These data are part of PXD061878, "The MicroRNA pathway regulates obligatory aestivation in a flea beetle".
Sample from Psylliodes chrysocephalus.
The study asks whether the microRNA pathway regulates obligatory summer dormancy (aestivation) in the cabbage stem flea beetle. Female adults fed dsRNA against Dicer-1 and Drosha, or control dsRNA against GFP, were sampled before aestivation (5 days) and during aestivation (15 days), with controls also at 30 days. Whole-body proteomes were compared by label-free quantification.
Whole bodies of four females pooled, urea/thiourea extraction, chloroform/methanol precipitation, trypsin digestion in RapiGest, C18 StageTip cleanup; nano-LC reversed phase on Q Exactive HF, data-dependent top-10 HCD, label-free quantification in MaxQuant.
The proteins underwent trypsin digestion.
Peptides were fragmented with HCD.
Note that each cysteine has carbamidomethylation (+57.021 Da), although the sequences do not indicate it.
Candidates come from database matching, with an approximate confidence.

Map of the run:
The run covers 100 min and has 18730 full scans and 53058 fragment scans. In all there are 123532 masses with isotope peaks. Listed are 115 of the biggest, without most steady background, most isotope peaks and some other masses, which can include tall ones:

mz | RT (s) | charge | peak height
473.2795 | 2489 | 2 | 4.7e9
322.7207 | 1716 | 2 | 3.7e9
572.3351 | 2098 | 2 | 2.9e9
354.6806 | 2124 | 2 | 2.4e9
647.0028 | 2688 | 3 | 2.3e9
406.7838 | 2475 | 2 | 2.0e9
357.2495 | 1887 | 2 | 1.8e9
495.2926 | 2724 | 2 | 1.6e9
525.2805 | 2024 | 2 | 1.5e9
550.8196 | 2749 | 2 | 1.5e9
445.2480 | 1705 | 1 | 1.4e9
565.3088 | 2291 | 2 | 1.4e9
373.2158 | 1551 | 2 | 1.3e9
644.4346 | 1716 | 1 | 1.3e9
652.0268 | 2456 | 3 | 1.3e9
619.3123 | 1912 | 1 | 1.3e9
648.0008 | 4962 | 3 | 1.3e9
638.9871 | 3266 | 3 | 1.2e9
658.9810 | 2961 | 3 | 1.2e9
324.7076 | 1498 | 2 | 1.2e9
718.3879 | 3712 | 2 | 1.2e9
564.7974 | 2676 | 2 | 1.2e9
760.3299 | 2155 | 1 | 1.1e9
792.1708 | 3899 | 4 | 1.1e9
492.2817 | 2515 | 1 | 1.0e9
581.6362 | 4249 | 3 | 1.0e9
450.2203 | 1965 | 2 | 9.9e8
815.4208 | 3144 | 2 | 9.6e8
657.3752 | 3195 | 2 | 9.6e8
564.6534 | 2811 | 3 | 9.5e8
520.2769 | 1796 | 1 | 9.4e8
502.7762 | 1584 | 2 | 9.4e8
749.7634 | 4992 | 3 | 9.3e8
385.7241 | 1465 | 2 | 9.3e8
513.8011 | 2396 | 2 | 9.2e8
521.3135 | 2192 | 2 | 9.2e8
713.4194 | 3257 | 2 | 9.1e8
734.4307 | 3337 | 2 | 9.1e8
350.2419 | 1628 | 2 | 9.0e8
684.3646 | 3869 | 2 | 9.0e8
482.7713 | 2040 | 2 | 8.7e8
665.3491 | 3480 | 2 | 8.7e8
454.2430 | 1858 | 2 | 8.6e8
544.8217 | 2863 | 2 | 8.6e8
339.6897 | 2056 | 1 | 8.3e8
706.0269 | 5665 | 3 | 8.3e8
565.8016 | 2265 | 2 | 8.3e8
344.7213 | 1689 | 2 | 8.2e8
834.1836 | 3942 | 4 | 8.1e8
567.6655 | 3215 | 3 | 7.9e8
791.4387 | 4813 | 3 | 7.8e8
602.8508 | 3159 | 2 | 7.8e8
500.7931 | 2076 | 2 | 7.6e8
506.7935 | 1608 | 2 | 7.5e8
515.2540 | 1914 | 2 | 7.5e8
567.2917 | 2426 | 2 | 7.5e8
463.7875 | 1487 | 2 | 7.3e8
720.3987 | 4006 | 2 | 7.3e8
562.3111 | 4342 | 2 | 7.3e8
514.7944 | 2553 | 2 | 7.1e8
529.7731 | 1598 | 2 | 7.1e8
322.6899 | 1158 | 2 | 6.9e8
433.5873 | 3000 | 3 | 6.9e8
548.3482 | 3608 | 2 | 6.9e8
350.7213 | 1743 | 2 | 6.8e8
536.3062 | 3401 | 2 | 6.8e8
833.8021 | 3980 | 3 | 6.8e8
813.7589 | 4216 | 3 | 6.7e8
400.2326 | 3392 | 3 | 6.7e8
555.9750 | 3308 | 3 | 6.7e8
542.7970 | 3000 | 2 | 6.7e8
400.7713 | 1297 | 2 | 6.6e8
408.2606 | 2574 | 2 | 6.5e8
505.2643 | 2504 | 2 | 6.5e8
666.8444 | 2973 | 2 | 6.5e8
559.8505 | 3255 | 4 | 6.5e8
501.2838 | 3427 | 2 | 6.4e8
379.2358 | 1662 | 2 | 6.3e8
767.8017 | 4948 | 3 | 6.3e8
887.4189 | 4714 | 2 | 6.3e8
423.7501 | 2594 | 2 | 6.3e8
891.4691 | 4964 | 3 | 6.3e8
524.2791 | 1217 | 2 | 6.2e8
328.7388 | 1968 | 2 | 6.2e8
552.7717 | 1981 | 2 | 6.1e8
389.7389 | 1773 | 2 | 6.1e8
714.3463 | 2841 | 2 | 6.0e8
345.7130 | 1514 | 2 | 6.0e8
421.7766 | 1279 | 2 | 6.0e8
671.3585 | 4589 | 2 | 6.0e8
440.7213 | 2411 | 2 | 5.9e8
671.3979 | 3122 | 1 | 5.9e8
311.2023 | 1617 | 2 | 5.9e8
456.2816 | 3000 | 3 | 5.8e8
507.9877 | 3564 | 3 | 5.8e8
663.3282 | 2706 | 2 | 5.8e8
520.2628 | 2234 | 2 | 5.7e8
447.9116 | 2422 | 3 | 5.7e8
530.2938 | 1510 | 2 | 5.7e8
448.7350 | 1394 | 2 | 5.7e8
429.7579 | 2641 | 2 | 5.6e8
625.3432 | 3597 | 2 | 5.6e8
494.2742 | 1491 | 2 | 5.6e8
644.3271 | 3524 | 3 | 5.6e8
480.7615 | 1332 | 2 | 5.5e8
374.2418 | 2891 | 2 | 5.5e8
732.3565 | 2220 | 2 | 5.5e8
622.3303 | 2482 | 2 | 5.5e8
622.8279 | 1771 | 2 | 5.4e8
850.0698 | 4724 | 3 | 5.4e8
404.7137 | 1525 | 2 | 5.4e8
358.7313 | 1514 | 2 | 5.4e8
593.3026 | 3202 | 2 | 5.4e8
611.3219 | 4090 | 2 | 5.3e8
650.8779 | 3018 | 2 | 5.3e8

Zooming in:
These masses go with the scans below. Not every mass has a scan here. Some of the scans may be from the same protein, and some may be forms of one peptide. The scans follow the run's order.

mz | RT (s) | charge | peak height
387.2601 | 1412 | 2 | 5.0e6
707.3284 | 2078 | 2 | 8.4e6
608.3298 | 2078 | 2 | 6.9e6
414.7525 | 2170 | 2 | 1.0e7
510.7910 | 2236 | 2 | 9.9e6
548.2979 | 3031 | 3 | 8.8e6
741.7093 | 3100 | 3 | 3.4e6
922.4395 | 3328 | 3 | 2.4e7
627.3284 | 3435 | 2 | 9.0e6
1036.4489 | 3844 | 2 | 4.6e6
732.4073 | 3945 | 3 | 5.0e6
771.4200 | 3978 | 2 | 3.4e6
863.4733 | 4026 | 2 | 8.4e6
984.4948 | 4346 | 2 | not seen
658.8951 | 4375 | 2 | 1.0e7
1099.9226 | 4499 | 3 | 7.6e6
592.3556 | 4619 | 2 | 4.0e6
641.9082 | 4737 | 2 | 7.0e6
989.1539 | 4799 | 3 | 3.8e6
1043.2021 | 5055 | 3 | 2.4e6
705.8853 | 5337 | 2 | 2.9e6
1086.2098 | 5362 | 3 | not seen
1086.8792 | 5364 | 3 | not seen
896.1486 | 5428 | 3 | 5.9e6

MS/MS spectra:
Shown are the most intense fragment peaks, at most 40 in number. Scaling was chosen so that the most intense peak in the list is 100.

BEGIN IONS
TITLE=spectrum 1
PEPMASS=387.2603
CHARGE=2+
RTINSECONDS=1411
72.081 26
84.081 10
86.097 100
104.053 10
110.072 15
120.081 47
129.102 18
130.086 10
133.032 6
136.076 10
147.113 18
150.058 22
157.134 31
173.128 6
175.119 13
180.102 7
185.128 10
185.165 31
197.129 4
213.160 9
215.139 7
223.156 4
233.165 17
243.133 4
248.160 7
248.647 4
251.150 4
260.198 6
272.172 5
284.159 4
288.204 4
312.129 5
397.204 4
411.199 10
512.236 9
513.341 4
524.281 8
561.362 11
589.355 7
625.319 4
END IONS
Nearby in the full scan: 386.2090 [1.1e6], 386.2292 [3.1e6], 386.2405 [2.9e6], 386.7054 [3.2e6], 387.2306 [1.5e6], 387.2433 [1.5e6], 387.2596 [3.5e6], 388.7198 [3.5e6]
Assigned peaks: no ion series assigned
Assignment: none found

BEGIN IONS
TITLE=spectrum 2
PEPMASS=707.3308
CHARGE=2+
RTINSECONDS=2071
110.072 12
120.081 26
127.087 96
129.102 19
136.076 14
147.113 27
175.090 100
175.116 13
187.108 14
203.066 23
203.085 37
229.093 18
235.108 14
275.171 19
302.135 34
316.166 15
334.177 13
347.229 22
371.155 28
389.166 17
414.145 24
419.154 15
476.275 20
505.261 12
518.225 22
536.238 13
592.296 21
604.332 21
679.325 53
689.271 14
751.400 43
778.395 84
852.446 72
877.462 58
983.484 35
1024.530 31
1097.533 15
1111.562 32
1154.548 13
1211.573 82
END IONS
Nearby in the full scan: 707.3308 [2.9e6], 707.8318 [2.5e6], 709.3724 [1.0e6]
Assigned peaks: [(175.090, "a2"), (1211.573, "y11"), (852.446, "y7"), (751.400, "y6"), (203.085, "b2"), (983.484, "y8"), (147.113, "y1"), (120.081, "immonium F"), (414.145, "b5-NH3"), (347.229, "y3"), (604.332, "y5"), (476.275, "y4"), (129.102, "y1-H2O"), (229.093, "internal-GGN"), (1097.533, "y9"), (1154.548, "y10")]
Assignment: AMGGNMTFQESLK (prob. 99%)
Source protein: Phosphoserine phosphatase (PSYICH_LOCUS497, A0A9P0CCH7)

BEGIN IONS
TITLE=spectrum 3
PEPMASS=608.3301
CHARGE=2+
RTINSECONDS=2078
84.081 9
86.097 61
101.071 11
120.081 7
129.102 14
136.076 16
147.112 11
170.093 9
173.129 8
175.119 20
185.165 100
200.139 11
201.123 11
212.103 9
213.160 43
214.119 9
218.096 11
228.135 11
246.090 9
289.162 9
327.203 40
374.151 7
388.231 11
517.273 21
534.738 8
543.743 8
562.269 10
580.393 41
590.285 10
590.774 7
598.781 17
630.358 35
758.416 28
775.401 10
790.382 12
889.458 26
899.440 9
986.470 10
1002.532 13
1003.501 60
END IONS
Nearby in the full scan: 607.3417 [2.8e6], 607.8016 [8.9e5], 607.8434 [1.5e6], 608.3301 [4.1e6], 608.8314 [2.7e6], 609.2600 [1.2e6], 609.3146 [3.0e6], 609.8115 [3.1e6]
Assigned peaks: [(185.165, "a2"), (86.097, "immonium L/I"), (1003.501, "y8"), (213.160, "b2"), (327.203, "b3"), (630.358, "y5"), (758.416, "y6"), (889.458, "y7"), (517.273, "y4"), (175.119, "y1"), (388.231, "y3"), (101.071, "immonium Q"), (218.096, "internal-NM-CO"), (986.470, "y8-NH3"), (214.119, "internal-VN"), (246.090, "internal-NM"), (289.162, "y2"), (374.151, "internal-NMQ")]
Assignment: LVNMQLEVNR (prob. 99%)
Source protein: Vacuolar protein sorting-associated protein (PSYICH_LOCUS2073, A0A9P0CGT8)

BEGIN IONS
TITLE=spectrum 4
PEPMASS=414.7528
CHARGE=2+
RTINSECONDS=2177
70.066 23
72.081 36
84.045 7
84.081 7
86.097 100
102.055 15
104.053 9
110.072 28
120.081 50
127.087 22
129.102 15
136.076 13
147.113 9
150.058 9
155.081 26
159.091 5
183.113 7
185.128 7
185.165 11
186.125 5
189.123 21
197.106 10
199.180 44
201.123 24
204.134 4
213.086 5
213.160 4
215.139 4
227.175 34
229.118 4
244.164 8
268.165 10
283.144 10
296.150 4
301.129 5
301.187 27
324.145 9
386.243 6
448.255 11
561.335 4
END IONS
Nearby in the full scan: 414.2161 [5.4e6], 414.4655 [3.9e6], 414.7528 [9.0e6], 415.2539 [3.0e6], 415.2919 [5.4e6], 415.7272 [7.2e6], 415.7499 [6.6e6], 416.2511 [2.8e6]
Assigned peaks: [(86.097, "immonium L/I"), (120.081, "immonium F"), (199.180, "internal-LL-CO"), (227.175, "internal-LL"), (301.187, "y3"), (155.081, "b2"), (70.066, "immonium P"), (127.087, "a2"), (129.102, "y1-H2O"), (448.255, "y4"), (268.165, "b3"), (147.113, "y1"), (84.081, "immonium K-NH3"), (386.243, "y7^2"), (186.125, "y2-H2O"), (561.335, "y5"), (204.134, "y2")]
Assignment: GPLLFPGK (prob. 99%)
Source protein: Thioredoxin domain-containing protein (PSYICH_LOCUS8567, A0A9P0CTP0)

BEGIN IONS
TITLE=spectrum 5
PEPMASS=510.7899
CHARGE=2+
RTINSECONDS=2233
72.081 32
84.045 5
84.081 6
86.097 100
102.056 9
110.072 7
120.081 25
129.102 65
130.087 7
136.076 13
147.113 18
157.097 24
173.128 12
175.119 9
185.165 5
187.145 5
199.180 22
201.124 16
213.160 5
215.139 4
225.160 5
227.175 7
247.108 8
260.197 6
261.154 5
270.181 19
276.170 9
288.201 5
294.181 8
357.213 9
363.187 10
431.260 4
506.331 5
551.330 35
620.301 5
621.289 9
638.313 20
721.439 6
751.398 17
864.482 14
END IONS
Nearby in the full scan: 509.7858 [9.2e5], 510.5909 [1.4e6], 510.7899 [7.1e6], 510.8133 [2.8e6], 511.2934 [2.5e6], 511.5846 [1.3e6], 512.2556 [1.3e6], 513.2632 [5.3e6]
Assigned peaks: [(86.097, "immonium L/I"), (129.102, "a2"), (72.081, "immonium V"), (120.081, "immonium F"), (157.097, "b2"), (199.180, "internal-LI-CO"), (638.313, "y5"), (270.181, "b3"), (147.113, "y1"), (751.398, "y6"), (864.482, "y7"), (363.187, "y3"), (621.289, "y5-NH3"), (102.056, "immonium E"), (130.087, "y1-NH3"), (227.175, "internal-LI"), (84.081, "immonium K-NH3"), (620.301, "y5-H2O"), (84.045, "immonium E-H2O"), (185.165, "internal-VL-CO"), (213.160, "internal-VL")]
Assignment: GVLIQFSEK (prob. 85%)
Source protein: Vacuolar protein sorting-associated protein (PSYICH_LOCUS2073, A0A9P0CGT8)

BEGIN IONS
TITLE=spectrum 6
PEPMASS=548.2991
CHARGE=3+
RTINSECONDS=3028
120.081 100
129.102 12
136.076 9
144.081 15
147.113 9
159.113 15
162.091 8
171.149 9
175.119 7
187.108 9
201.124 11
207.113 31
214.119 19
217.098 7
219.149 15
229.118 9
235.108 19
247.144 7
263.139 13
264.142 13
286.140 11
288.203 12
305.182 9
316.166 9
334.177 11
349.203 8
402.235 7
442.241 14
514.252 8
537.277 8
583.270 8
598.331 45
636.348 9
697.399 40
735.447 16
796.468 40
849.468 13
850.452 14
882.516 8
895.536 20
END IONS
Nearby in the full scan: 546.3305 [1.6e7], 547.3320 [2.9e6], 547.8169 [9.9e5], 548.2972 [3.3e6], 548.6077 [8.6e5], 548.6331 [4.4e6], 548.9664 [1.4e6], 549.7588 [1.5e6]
Assigned peaks: [(120.081, "immonium F"), (598.331, "y6"), (697.399, "y7"), (796.468, "y8"), (207.113, "a2"), (895.536, "y9"), (235.108, "b2"), (159.113, "internal-SV-CO"), (442.241, "y4"), (129.102, "y1-H2O"), (201.124, "y2-NH3"), (334.177, "b3"), (286.140, "internal-DGL"), (147.113, "y1"), (229.118, "internal-VE"), (305.182, "y3"), (187.108, "internal-SV"), (316.166, "b3-H2O"), (349.203, "y7^2"), (217.098, "b2-H2O")]
Assignment: FSVEDGLVVVGVHSAK (prob. 99%)
Source protein: Thioredoxin domain-containing protein (PSYICH_LOCUS8567, A0A9P0CTP0)

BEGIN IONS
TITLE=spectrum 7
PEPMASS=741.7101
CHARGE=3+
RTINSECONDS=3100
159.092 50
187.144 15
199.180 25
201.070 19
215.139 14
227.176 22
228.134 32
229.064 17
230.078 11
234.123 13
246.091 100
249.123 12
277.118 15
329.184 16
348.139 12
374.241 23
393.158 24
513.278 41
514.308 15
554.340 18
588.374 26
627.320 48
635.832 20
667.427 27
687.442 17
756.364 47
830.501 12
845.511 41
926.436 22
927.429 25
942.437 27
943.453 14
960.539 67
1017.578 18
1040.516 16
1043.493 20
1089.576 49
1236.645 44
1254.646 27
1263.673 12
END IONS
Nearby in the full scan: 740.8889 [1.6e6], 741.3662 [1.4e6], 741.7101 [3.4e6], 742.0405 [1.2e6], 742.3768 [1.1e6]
Assigned peaks: [(159.092, "immonium W"), (627.320, "y6"), (756.364, "y7"), (513.278, "y5"), (942.437, "y8"), (199.180, "a2"), (227.176, "b2"), (1043.493, "y9"), (1017.578, "b9"), (1263.673, "b11-H2O")]
Assignment: LLEPNHSILYTWENPSGPR (prob. 90%)
Source protein: Vacuolar protein sorting-associated protein (PSYICH_LOCUS2073, A0A9P0CGT8)

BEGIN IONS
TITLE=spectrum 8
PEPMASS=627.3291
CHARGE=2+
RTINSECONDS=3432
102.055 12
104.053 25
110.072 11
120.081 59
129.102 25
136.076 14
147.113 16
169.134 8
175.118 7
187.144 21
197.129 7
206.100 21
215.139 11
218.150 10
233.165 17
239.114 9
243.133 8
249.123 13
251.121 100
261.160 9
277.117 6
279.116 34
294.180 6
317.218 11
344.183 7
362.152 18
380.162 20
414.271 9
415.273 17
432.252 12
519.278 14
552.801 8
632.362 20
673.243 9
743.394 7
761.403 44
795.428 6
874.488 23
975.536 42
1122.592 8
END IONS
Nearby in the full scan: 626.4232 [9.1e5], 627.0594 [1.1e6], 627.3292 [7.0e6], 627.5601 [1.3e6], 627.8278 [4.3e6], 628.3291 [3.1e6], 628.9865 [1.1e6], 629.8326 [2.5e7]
Assigned peaks: [(251.121, "a2"), (120.081, "immonium F"), (761.403, "y7"), (975.536, "y9"), (279.116, "b2"), (129.102, "y1-H2O"), (104.053, "immonium M"), (874.488, "y8"), (187.144, "internal-TI-CO"), (380.162, "b3"), (632.362, "y6"), (362.152, "b3-H2O"), (147.113, "y1"), (519.278, "y5"), (249.123, "internal-FT"), (102.055, "immonium E"), (317.218, "y3"), (215.139, "internal-TI"), (218.150, "y2"), (243.133, "internal-IE"), (552.801, "y10-H2O^2"), (743.394, "y7-H2O"), (344.183, "internal-TIE"), (197.129, "internal-TI-H2O")]
Assignment: MFTIELSDVAK (prob. 99%)
Source protein: Vacuolar protein sorting-associated protein (PSYICH_LOCUS2073, A0A9P0CGT8)

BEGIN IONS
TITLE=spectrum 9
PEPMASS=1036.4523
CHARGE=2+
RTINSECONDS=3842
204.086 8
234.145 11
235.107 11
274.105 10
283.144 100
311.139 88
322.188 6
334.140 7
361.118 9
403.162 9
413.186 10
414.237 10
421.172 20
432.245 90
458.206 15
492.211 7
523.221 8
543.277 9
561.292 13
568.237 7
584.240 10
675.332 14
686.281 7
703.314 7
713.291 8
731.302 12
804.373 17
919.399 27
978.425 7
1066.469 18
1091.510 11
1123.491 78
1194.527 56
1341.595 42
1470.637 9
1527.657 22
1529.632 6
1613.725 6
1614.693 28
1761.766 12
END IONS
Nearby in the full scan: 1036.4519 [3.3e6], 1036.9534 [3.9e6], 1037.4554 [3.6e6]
Assigned peaks: [(283.144, "a2"), (432.245, "y4"), (311.139, "b2"), (1123.491, "y10"), (1194.527, "y11"), (1341.595, "y12"), (1614.693, "y15"), (919.399, "y8"), (1527.657, "y14"), (421.172, "internal-FSGE"), (1066.469, "y9"), (804.373, "y7"), (458.206, "b3"), (675.332, "y6"), (561.292, "y5"), (731.302, "b6"), (1761.766, "y16"), (234.145, "y2"), (235.107, "internal-FS"), (414.237, "y4-H2O"), (274.105, "internal-SGE"), (543.277, "y5-H2O"), (1470.637, "y13"), (713.291, "b6-H2O"), (334.140, "internal-GEF")]
Assignment: FYFSGEFAGFDENEPTSK (prob. 99%)
Source protein: Phosphoserine phosphatase (PSYICH_LOCUS497, A0A9P0CCH7)

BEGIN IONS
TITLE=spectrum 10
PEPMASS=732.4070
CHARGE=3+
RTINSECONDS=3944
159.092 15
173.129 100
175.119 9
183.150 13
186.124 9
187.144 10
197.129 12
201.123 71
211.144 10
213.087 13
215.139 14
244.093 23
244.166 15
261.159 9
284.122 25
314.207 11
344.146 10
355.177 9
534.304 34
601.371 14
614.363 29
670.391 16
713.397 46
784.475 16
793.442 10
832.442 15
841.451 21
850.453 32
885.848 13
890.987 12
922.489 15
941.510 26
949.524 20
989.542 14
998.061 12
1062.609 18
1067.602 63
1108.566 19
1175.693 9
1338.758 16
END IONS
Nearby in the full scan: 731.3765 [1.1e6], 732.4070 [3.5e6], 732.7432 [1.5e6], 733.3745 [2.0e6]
Assigned peaks: [(173.129, "a2"), (201.123, "b2"), (713.397, "y6"), (850.453, "y7"), (941.510, "y16^2"), (841.451, "y14^2"), (949.524, "y8"), (1062.609, "y9"), (1338.758, "y11"), (832.442, "y14-H2O^2"), (989.542, "y17-NH3^2"), (215.139, "internal-IT"), (197.129, "internal-IT-H2O"), (998.061, "y17^2"), (890.987, "y15^2"), (314.207, "b3"), (344.146, "internal-VED"), (187.144, "internal-IT-CO"), (1175.693, "y10")]
Assignment: TVITVEDVYLLVHPNQQVK (prob. 99%)
Source protein: Vacuolar protein sorting-associated protein (PSYICH_LOCUS2073, A0A9P0CGT8)

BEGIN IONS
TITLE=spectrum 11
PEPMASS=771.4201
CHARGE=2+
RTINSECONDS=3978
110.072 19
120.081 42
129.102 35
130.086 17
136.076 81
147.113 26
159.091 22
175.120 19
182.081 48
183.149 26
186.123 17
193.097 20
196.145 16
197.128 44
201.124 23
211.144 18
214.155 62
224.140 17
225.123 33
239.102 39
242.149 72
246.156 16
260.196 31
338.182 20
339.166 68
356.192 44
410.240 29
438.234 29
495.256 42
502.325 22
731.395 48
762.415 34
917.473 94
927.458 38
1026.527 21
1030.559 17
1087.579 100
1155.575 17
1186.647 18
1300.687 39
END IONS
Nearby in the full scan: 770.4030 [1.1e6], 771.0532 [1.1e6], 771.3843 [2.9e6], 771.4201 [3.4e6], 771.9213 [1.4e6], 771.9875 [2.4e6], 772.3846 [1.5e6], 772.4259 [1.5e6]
Assigned peaks: [(1087.579, "y10"), (917.473, "y8"), (242.149, "b2"), (339.166, "b3-NH3"), (214.155, "a2"), (731.395, "y7"), (356.192, "b3"), (495.256, "b5-NH3"), (1300.687, "y12"), (129.102, "y1-H2O"), (762.415, "prec-H2O^2"), (225.123, "b2-NH3"), (260.196, "y2"), (438.234, "b4-NH3"), (147.113, "y1"), (502.325, "y4"), (159.091, "immonium W"), (338.182, "b3-H2O"), (1186.647, "y11"), (224.140, "b2-H2O"), (130.086, "y1-NH3"), (1030.559, "y9")]
Assignment: QLNVGIWGGDIELK (prob. 99%)
Source protein: Vacuolar protein sorting-associated protein (PSYICH_LOCUS2073, A0A9P0CGT8)

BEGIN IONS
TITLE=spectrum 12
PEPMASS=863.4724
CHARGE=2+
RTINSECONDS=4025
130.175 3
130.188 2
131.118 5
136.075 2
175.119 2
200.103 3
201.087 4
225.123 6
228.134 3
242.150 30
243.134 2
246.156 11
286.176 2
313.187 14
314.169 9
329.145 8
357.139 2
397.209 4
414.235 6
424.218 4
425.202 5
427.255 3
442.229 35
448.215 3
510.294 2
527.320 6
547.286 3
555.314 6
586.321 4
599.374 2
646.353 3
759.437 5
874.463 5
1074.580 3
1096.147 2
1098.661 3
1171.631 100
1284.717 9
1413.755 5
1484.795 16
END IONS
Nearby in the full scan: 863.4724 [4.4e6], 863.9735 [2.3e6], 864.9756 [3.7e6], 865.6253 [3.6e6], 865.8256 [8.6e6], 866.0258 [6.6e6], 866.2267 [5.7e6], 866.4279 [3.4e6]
Assigned peaks: [(1171.631, "y11"), (442.229, "b4"), (242.150, "b2"), (1484.795, "y14"), (313.187, "b3"), (246.156, "y2"), (1284.717, "y12"), (314.169, "internal-AEI"), (329.145, "internal-QAE"), (527.320, "a5"), (555.314, "b5"), (225.123, "b2-NH3"), (414.235, "a4"), (759.437, "y7"), (425.202, "b4-NH3"), (874.463, "y8"), (1413.755, "y13"), (586.321, "y11^2"), (424.218, "b4-H2O"), (201.087, "internal-AE"), (200.103, "internal-QA"), (427.255, "internal-DIVV"), (547.286, "y5"), (1074.580, "y10"), (646.353, "y6"), (448.215, "y4"), (286.176, "internal-VVS"), (175.119, "y1"), (243.134, "internal-EI")]
Assignment: IQAEIPSIDIVVSDAR (prob. 99%)
Source protein: Vacuolar protein sorting-associated protein (PSYICH_LOCUS2073, A0A9P0CGT8)

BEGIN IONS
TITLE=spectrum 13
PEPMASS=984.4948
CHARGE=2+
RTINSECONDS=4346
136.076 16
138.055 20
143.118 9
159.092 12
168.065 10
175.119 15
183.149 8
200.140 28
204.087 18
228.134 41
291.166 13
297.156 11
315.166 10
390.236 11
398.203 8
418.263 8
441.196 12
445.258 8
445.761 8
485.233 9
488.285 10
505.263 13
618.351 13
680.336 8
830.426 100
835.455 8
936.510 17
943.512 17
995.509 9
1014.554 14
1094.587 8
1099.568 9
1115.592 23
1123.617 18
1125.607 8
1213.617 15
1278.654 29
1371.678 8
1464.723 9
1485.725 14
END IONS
Assigned peaks: [(830.426, "y8"), (228.134, "b2"), (1278.654, "y12"), (200.140, "a2"), (1115.592, "y11"), (943.512, "y9"), (136.076, "immonium Y"), (1014.554, "y10"), (291.166, "y3"), (618.351, "y6"), (505.263, "y5"), (159.092, "immonium W"), (441.196, "internal-PDID"), (390.236, "y4"), (297.156, "b3-H2O"), (315.166, "b3"), (485.233, "b5-H2O"), (1464.723, "y13"), (398.203, "b4-H2O")]
Assignment: NLSTSWYTAIPDIDVSGK at M+1 (prob. 99%)
Source protein: Vacuolar protein sorting-associated protein (PSYICH_LOCUS2073, A0A9P0CGT8)

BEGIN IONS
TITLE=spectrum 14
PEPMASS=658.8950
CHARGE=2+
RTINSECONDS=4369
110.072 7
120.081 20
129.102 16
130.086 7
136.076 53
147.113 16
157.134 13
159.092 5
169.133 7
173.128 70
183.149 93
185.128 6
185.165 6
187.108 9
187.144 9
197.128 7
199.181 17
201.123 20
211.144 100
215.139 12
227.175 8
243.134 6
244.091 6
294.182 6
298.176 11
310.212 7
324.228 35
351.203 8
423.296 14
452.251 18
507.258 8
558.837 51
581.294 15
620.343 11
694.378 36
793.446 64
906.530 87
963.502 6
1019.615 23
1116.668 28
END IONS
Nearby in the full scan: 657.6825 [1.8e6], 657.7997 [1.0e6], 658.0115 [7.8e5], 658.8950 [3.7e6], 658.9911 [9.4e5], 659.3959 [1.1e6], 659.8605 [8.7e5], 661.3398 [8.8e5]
Assigned peaks: [(211.144, "internal-LP"), (183.149, "internal-LP-CO"), (906.530, "y8"), (173.128, "a2"), (793.446, "y7"), (558.837, "y10^2"), (694.378, "y6"), (324.228, "internal-LPL"), (1116.668, "y10"), (1019.615, "y9"), (201.123, "b2"), (120.081, "immonium F"), (452.251, "y4"), (199.181, "internal-LI-CO"), (147.113, "y1"), (129.102, "y1-H2O"), (581.294, "y5"), (423.296, "internal-PLIV"), (215.139, "internal-LE-CO"), (298.176, "b3"), (351.203, "y3"), (227.175, "internal-LI"), (130.086, "y1-NH3"), (243.134, "internal-LE"), (294.182, "y2")]
Assignment: SLPLIVLETGFK (prob. 99%)
Source protein: Vacuolar protein sorting-associated protein (PSYICH_LOCUS2073, A0A9P0CGT8)

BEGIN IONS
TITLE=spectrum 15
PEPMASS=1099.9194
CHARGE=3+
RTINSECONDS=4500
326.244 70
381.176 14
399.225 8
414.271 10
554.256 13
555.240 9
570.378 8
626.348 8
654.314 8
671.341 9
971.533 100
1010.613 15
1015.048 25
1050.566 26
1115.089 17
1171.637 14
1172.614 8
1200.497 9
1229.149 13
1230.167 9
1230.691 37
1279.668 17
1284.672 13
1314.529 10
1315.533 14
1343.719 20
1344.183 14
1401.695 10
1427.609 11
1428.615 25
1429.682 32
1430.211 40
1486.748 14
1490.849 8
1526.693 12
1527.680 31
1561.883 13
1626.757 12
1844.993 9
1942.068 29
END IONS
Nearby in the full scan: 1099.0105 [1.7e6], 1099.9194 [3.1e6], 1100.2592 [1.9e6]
Assigned peaks: [(971.533, "y19^2"), (326.244, "b3"), (1230.691, "y12"), (1942.068, "y19"), (1050.566, "y21^2"), (1015.048, "y20^2"), (1115.089, "y22^2"), (1279.668, "y25^2"), (1010.613, "y10"), (1171.637, "y23^2"), (381.176, "internal-PPAD"), (1561.883, "y15"), (1229.149, "y24^2"), (414.271, "y4"), (1844.993, "y18"), (570.378, "y5"), (399.225, "internal-LIGD"), (1490.849, "y14")]
Assignment: IVLIGDGATDLEASPPADAFIGYGGNVIRPAVK at M+1 (prob. 99%)
Source protein: Phosphoserine phosphatase (PSYICH_LOCUS497, A0A9P0CCH7)

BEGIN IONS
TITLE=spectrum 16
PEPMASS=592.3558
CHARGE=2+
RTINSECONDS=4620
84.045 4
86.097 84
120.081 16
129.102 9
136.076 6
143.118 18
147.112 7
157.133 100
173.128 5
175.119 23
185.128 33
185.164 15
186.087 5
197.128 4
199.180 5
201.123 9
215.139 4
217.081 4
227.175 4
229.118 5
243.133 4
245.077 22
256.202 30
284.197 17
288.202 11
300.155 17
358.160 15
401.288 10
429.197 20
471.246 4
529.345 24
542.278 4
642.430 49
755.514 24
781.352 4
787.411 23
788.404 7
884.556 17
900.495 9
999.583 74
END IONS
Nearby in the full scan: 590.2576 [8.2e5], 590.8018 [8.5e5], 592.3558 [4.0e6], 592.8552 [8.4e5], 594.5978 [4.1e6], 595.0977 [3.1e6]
Assigned peaks: [(157.133, "a2"), (86.097, "immonium L/I"), (999.583, "y8"), (642.430, "y5"), (185.128, "b2"), (529.345, "y4"), (755.514, "y6"), (175.119, "y1"), (245.077, "internal-DE"), (429.197, "b4"), (884.556, "y7"), (300.155, "b3"), (358.160, "internal-IDE"), (288.202, "y2"), (401.288, "y3"), (201.123, "internal-ID-CO"), (199.180, "internal-IL-CO"), (229.118, "internal-ID"), (217.081, "internal-DE-CO"), (243.133, "internal-EI"), (215.139, "internal-EI-CO"), (84.045, "immonium E-H2O"), (542.278, "b5"), (471.246, "internal-IDEI"), (227.175, "internal-IL")]
Assignment: AIDEILQLLR (prob. 99%)
Source protein: ABC transporter domain-containing protein (PSYICH_LOCUS4772, A0A9P0GAL3)

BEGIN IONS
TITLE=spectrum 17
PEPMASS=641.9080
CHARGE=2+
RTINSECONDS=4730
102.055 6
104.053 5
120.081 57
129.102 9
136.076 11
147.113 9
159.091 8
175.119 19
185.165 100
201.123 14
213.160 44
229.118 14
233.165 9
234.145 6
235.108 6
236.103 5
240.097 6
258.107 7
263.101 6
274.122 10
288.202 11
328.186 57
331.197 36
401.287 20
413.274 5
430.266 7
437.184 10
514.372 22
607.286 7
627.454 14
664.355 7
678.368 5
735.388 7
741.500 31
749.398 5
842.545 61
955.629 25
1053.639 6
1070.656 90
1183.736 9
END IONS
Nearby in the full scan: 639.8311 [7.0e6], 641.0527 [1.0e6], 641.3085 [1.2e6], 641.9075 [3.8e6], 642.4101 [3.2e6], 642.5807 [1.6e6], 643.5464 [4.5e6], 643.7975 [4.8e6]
Assigned peaks: [(185.165, "a2"), (1070.656, "y9"), (842.545, "y7"), (328.186, "b3"), (213.160, "b2"), (741.500, "y6"), (955.629, "y8"), (514.372, "y4"), (401.287, "y3"), (175.119, "y1"), (627.454, "y5"), (201.123, "internal-LD-CO"), (229.118, "internal-LD"), (288.202, "y2"), (1183.736, "y10"), (1053.639, "y9-NH3")]
Assignment: VLDLTNLIIIR (prob. 99%)
Source protein: Vacuolar protein sorting-associated protein (PSYICH_LOCUS2073, A0A9P0CGT8)

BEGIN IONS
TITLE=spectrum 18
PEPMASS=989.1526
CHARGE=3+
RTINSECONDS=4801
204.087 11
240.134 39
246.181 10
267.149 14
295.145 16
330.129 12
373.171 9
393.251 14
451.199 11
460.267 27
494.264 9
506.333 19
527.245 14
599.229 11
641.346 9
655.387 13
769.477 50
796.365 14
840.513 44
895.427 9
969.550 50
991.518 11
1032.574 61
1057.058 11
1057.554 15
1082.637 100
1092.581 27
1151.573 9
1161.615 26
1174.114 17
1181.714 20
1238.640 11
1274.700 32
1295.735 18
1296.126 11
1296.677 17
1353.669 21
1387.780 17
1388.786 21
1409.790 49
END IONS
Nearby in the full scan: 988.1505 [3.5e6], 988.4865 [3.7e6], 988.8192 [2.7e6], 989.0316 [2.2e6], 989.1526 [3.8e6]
Assigned peaks: [(1032.574, "y9"), (240.134, "b3-H2O"), (1274.700, "y11"), (1161.615, "y10"), (1388.786, "y12 M+1"), (506.333, "y4"), (1387.780, "y12"), (393.251, "y3"), (527.245, "internal-PSNLD"), (330.129, "internal-VDD"), (599.229, "b6-H2O"), (246.181, "y2"), (373.171, "b4")]
Assignment: GTVDDEYAMVDEHLILEPSNLDLFVK at M+3 (prob. 90%)
Source protein: Vacuolar protein sorting-associated protein (PSYICH_LOCUS2073, A0A9P0CGT8)

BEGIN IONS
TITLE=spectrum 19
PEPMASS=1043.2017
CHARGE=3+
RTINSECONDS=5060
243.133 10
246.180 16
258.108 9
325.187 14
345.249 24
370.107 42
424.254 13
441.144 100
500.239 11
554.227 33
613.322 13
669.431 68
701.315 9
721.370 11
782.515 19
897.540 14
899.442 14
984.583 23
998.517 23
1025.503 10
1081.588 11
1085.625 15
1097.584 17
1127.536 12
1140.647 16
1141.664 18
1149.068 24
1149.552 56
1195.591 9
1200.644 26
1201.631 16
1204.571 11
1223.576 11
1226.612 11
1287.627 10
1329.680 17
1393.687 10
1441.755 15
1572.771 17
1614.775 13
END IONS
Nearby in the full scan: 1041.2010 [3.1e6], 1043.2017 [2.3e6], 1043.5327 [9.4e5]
Assigned peaks: [(669.431, "y6"), (1200.644, "y11"), (345.249, "y3"), (984.583, "y9"), (998.517, "b10"), (782.515, "y7"), (1572.771, "y14"), (1329.680, "y12"), (1097.584, "b11"), (246.180, "y2"), (1085.625, "y10"), (1441.755, "b14"), (325.187, "internal-LPN"), (899.442, "b9"), (897.540, "y8"), (424.254, "internal-PNIV"), (613.322, "b6"), (500.239, "b5"), (243.133, "b2"), (258.108, "internal-QE")]
Assignment: LEGEALSAQVVMNVIDQEDTSDLPNIVVK at M+1 (prob. 99%)
Source protein: Vacuolar protein sorting-associated protein (PSYICH_LOCUS2073, A0A9P0CGT8)

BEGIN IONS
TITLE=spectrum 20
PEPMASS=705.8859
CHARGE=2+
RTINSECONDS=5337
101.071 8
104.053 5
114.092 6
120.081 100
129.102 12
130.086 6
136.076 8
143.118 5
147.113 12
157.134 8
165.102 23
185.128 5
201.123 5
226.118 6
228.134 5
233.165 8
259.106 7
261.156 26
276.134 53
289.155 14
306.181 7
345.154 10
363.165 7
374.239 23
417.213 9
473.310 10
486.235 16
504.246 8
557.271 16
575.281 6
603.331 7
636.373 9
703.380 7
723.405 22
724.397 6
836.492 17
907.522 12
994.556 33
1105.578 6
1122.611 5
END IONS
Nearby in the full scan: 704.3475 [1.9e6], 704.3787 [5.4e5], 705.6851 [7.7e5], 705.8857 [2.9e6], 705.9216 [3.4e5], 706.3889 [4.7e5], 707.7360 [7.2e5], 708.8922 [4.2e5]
Assigned peaks: [(120.081, "immonium F"), (276.134, "internal-FQ"), (994.556, "y9"), (261.156, "y2"), (374.239, "y3"), (723.405, "y6"), (836.492, "y7"), (557.271, "b5-H2O"), (486.235, "b4-H2O"), (289.155, "b2"), (129.102, "y1-H2O"), (907.522, "y8"), (147.113, "y1"), (345.154, "internal-FQS-H2O"), (473.310, "y4"), (417.213, "b3"), (636.373, "y5"), (504.246, "b4"), (101.071, "immonium Q"), (157.134, "internal-AL-CO"), (136.076, "immonium Y"), (363.165, "internal-FQS"), (1105.578, "y10-NH3"), (575.281, "b5"), (114.092, "a1"), (130.086, "y1-NH3"), (185.128, "internal-AL"), (201.123, "internal-LS"), (228.134, "internal-LN"), (1122.611, "y10")]
Assignment: (ac)-VFQSALSYVLNK (prob. 99%)
Source protein: Vacuolar protein sorting-associated protein (PSYICH_LOCUS2073, A0A9P0CGT8)

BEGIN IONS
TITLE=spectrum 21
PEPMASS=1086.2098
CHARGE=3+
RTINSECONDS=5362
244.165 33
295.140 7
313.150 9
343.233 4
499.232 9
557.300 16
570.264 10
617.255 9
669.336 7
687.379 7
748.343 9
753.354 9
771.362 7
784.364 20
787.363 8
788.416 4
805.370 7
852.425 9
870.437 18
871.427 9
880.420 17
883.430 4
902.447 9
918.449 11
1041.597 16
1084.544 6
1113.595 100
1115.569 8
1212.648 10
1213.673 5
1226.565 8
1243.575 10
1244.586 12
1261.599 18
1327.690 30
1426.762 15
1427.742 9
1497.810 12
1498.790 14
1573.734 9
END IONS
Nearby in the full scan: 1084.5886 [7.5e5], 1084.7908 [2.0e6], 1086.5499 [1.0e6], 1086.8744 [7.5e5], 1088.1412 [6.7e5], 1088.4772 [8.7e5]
Assigned peaks: [(1113.595, "y10"), (244.165, "y2"), (1327.690, "y12"), (1261.599, "b13"), (557.300, "y10^2"), (1426.762, "y13"), (1244.586, "b13-NH3"), (1497.810, "y14"), (918.449, "b9"), (1212.648, "y11"), (570.264, "internal-PTNWA"), (1243.575, "b13-H2O"), (617.255, "b6-H2O"), (499.232, "internal-PTNW"), (313.150, "internal-PTN"), (748.343, "b7"), (1573.734, "b16"), (787.363, "b8-H2O"), (295.140, "internal-PTN-H2O"), (805.370, "b8"), (669.336, "internal-PTNWAV"), (687.379, "y6"), (343.233, "y3"), (788.416, "y7")]
Assignment: LSFDDGLGLTNGAPTNWAVDVPDLTWSAVPK (prob. 90%)
Source protein: Thioredoxin domain-containing protein (PSYICH_LOCUS8567, A0A9P0CTP0)

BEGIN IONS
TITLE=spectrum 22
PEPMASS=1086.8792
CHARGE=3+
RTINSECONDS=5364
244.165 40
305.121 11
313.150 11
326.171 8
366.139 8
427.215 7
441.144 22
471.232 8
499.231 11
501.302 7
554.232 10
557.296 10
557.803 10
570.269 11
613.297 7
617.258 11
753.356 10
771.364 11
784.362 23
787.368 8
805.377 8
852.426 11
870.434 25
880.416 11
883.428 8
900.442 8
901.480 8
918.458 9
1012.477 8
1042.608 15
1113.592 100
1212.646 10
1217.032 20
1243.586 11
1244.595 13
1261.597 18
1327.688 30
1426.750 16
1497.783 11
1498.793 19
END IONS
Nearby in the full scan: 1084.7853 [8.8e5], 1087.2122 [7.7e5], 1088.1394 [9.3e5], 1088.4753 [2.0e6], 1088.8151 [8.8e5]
Assigned peaks: [(1113.592, "y10"), (244.165, "y2"), (1327.688, "y12"), (1498.793, "y14 M+1"), (1261.597, "b13"), (1426.750, "y13"), (1244.595, "b13-NH3"), (499.231, "internal-PTNW"), (1497.783, "y14"), (1243.586, "b13-H2O"), (570.269, "internal-PTNWA"), (313.150, "internal-PTN"), (617.258, "b6-H2O"), (1212.646, "y11"), (557.803, "y10^2 M+1"), (557.296, "y10^2"), (918.458, "b9"), (900.442, "b9-H2O"), (326.171, "internal-PDL"), (805.377, "b8"), (787.368, "b8-H2O"), (471.232, "internal-NWAV"), (501.302, "y5"), (427.215, "internal-PDLT"), (613.297, "internal-PDLTW")]
Assignment: LSFDDGLGLTNGAPTNWAVDVPDLTWSAVPK at M+2 (prob. 90%)
Source protein: Thioredoxin domain-containing protein (PSYICH_LOCUS8567, A0A9P0CTP0)

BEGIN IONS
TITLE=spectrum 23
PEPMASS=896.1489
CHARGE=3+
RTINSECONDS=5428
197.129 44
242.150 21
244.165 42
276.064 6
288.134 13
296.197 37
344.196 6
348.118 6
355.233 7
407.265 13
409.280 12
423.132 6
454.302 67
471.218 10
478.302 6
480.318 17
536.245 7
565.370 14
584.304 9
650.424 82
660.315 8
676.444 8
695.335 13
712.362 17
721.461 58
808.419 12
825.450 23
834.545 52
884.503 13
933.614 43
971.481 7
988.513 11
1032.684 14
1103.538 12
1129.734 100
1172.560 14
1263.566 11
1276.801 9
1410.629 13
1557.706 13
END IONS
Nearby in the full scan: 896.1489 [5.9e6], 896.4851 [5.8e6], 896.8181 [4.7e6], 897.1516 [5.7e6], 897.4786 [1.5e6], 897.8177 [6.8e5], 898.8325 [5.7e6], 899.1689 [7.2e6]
Assigned peaks: [(1129.734, "y11"), (650.424, "y6"), (454.302, "y4"), (721.461, "y7"), (834.545, "y8"), (197.129, "internal-PV"), (933.614, "y9"), (244.165, "y2"), (296.197, "internal-PVV"), (825.450, "b7"), (242.150, "b2"), (480.318, "internal-PVVLA"), (712.362, "b6"), (1032.684, "y10"), (565.370, "y11^2"), (1557.706, "b12"), (407.265, "internal-PVPL"), (695.335, "b6-NH3"), (1410.629, "b11"), (409.280, "internal-PVVL"), (1103.538, "b9"), (808.419, "b7-NH3"), (1263.566, "b10"), (988.513, "b8"), (471.218, "internal-QIDN"), (584.304, "b5"), (1276.801, "y12"), (971.481, "b8-NH3"), (355.233, "b3"), (423.132, "internal-DCF"), (344.196, "internal-FPV"), (276.064, "internal-DC")]
Assignment: LQIDNQLYDCFFPVVLAPVPLPK (prob. 99%)
Source protein: Vacuolar protein sorting-associated protein (PSYICH_LOCUS2073, A0A9P0CGT8)

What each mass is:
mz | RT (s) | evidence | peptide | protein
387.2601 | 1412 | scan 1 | not assigned | -
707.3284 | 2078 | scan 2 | AMGGNMTFQESLK | Phosphoserine phosphatase (A0A9P0CCH7)
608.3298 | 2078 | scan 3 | LVNMQLEVNR | Vacuolar protein sorting-associated protein (A0A9P0CGT8)
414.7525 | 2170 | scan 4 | GPLLFPGK | Thioredoxin domain-containing protein (A0A9P0CTP0)
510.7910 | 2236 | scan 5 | GVLIQFSEK | Vacuolar protein sorting-associated protein (A0A9P0CGT8)
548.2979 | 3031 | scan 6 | FSVEDGLVVVGVHSAK | Thioredoxin domain-containing protein (A0A9P0CTP0)
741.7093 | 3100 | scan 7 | LLEPNHSILYTWENPSGPR | Vacuolar protein sorting-associated protein (A0A9P0CGT8)
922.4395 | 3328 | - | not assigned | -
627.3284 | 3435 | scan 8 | MFTIELSDVAK | Vacuolar protein sorting-associated protein (A0A9P0CGT8)
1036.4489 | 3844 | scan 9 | FYFSGEFAGFDENEPTSK | Phosphoserine phosphatase (A0A9P0CCH7)
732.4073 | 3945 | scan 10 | TVITVEDVYLLVHPNQQVK | Vacuolar protein sorting-associated protein (A0A9P0CGT8)
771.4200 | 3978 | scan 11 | QLNVGIWGGDIELK | Vacuolar protein sorting-associated protein (A0A9P0CGT8)
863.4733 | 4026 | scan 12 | IQAEIPSIDIVVSDAR | Vacuolar protein sorting-associated protein (A0A9P0CGT8)
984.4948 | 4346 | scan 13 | NLSTSWYTAIPDIDVSGK at M+1 | Vacuolar protein sorting-associated protein (A0A9P0CGT8)
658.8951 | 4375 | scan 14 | SLPLIVLETGFK | Vacuolar protein sorting-associated protein (A0A9P0CGT8)
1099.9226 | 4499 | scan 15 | IVLIGDGATDLEASPPADAFIGYGGNVIRPAVK at M+1 | Phosphoserine phosphatase (A0A9P0CCH7)
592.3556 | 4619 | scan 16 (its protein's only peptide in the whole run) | AIDEILQLLR | ABC transporter domain-containing protein (A0A9P0GAL3) (rests on one peptide)
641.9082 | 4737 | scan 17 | VLDLTNLIIIR | Vacuolar protein sorting-associated protein (A0A9P0CGT8)
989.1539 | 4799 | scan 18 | GTVDDEYAMVDEHLILEPSNLDLFVK at M+3 | Vacuolar protein sorting-associated protein (A0A9P0CGT8)
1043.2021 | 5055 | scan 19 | LEGEALSAQVVMNVIDQEDTSDLPNIVVK at M+1 | Vacuolar protein sorting-associated protein (A0A9P0CGT8)
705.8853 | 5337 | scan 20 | (ac)-VFQSALSYVLNK | Vacuolar protein sorting-associated protein (A0A9P0CGT8)
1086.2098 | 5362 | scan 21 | LSFDDGLGLTNGAPTNWAVDVPDLTWSAVPK | Thioredoxin domain-containing protein (A0A9P0CTP0)
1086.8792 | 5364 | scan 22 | LSFDDGLGLTNGAPTNWAVDVPDLTWSAVPK at M+2 | Thioredoxin domain-containing protein (A0A9P0CTP0)
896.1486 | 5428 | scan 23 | LQIDNQLYDCFFPVVLAPVPLPK | Vacuolar protein sorting-associated protein (A0A9P0CGT8)

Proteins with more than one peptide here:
- Scans 2, 9 and 15: 3 peptides of Phosphoserine phosphatase (PSYICH_LOCUS497, A0A9P0CCH7). These scans cover residues 49-61, 135-152 and 172-204 of its 223 residues.
- Scans 3, 5, 7, 8, 10, 11, 12, 13, 14, 17, 18, 19, 20 and 23: 14 peptides of Vacuolar protein sorting-associated protein (PSYICH_LOCUS2073, A0A9P0CGT8). These scans cover residues 2-13, 26-39, 79-97, 398-408, 493-503, 777-792, 918-927, 1121-1149, 1272-1297, 1299-1316, 1759-1770, 2495-2513, 2708-2730 and 3183-3191 of its 3226 residues.
- Scans 4, 6, 21 and 22: 3 peptides of Thioredoxin domain-containing protein (PSYICH_LOCUS8567, A0A9P0CTP0). These scans cover residues 92-107, 208-215 and 607-637 of its 714 residues.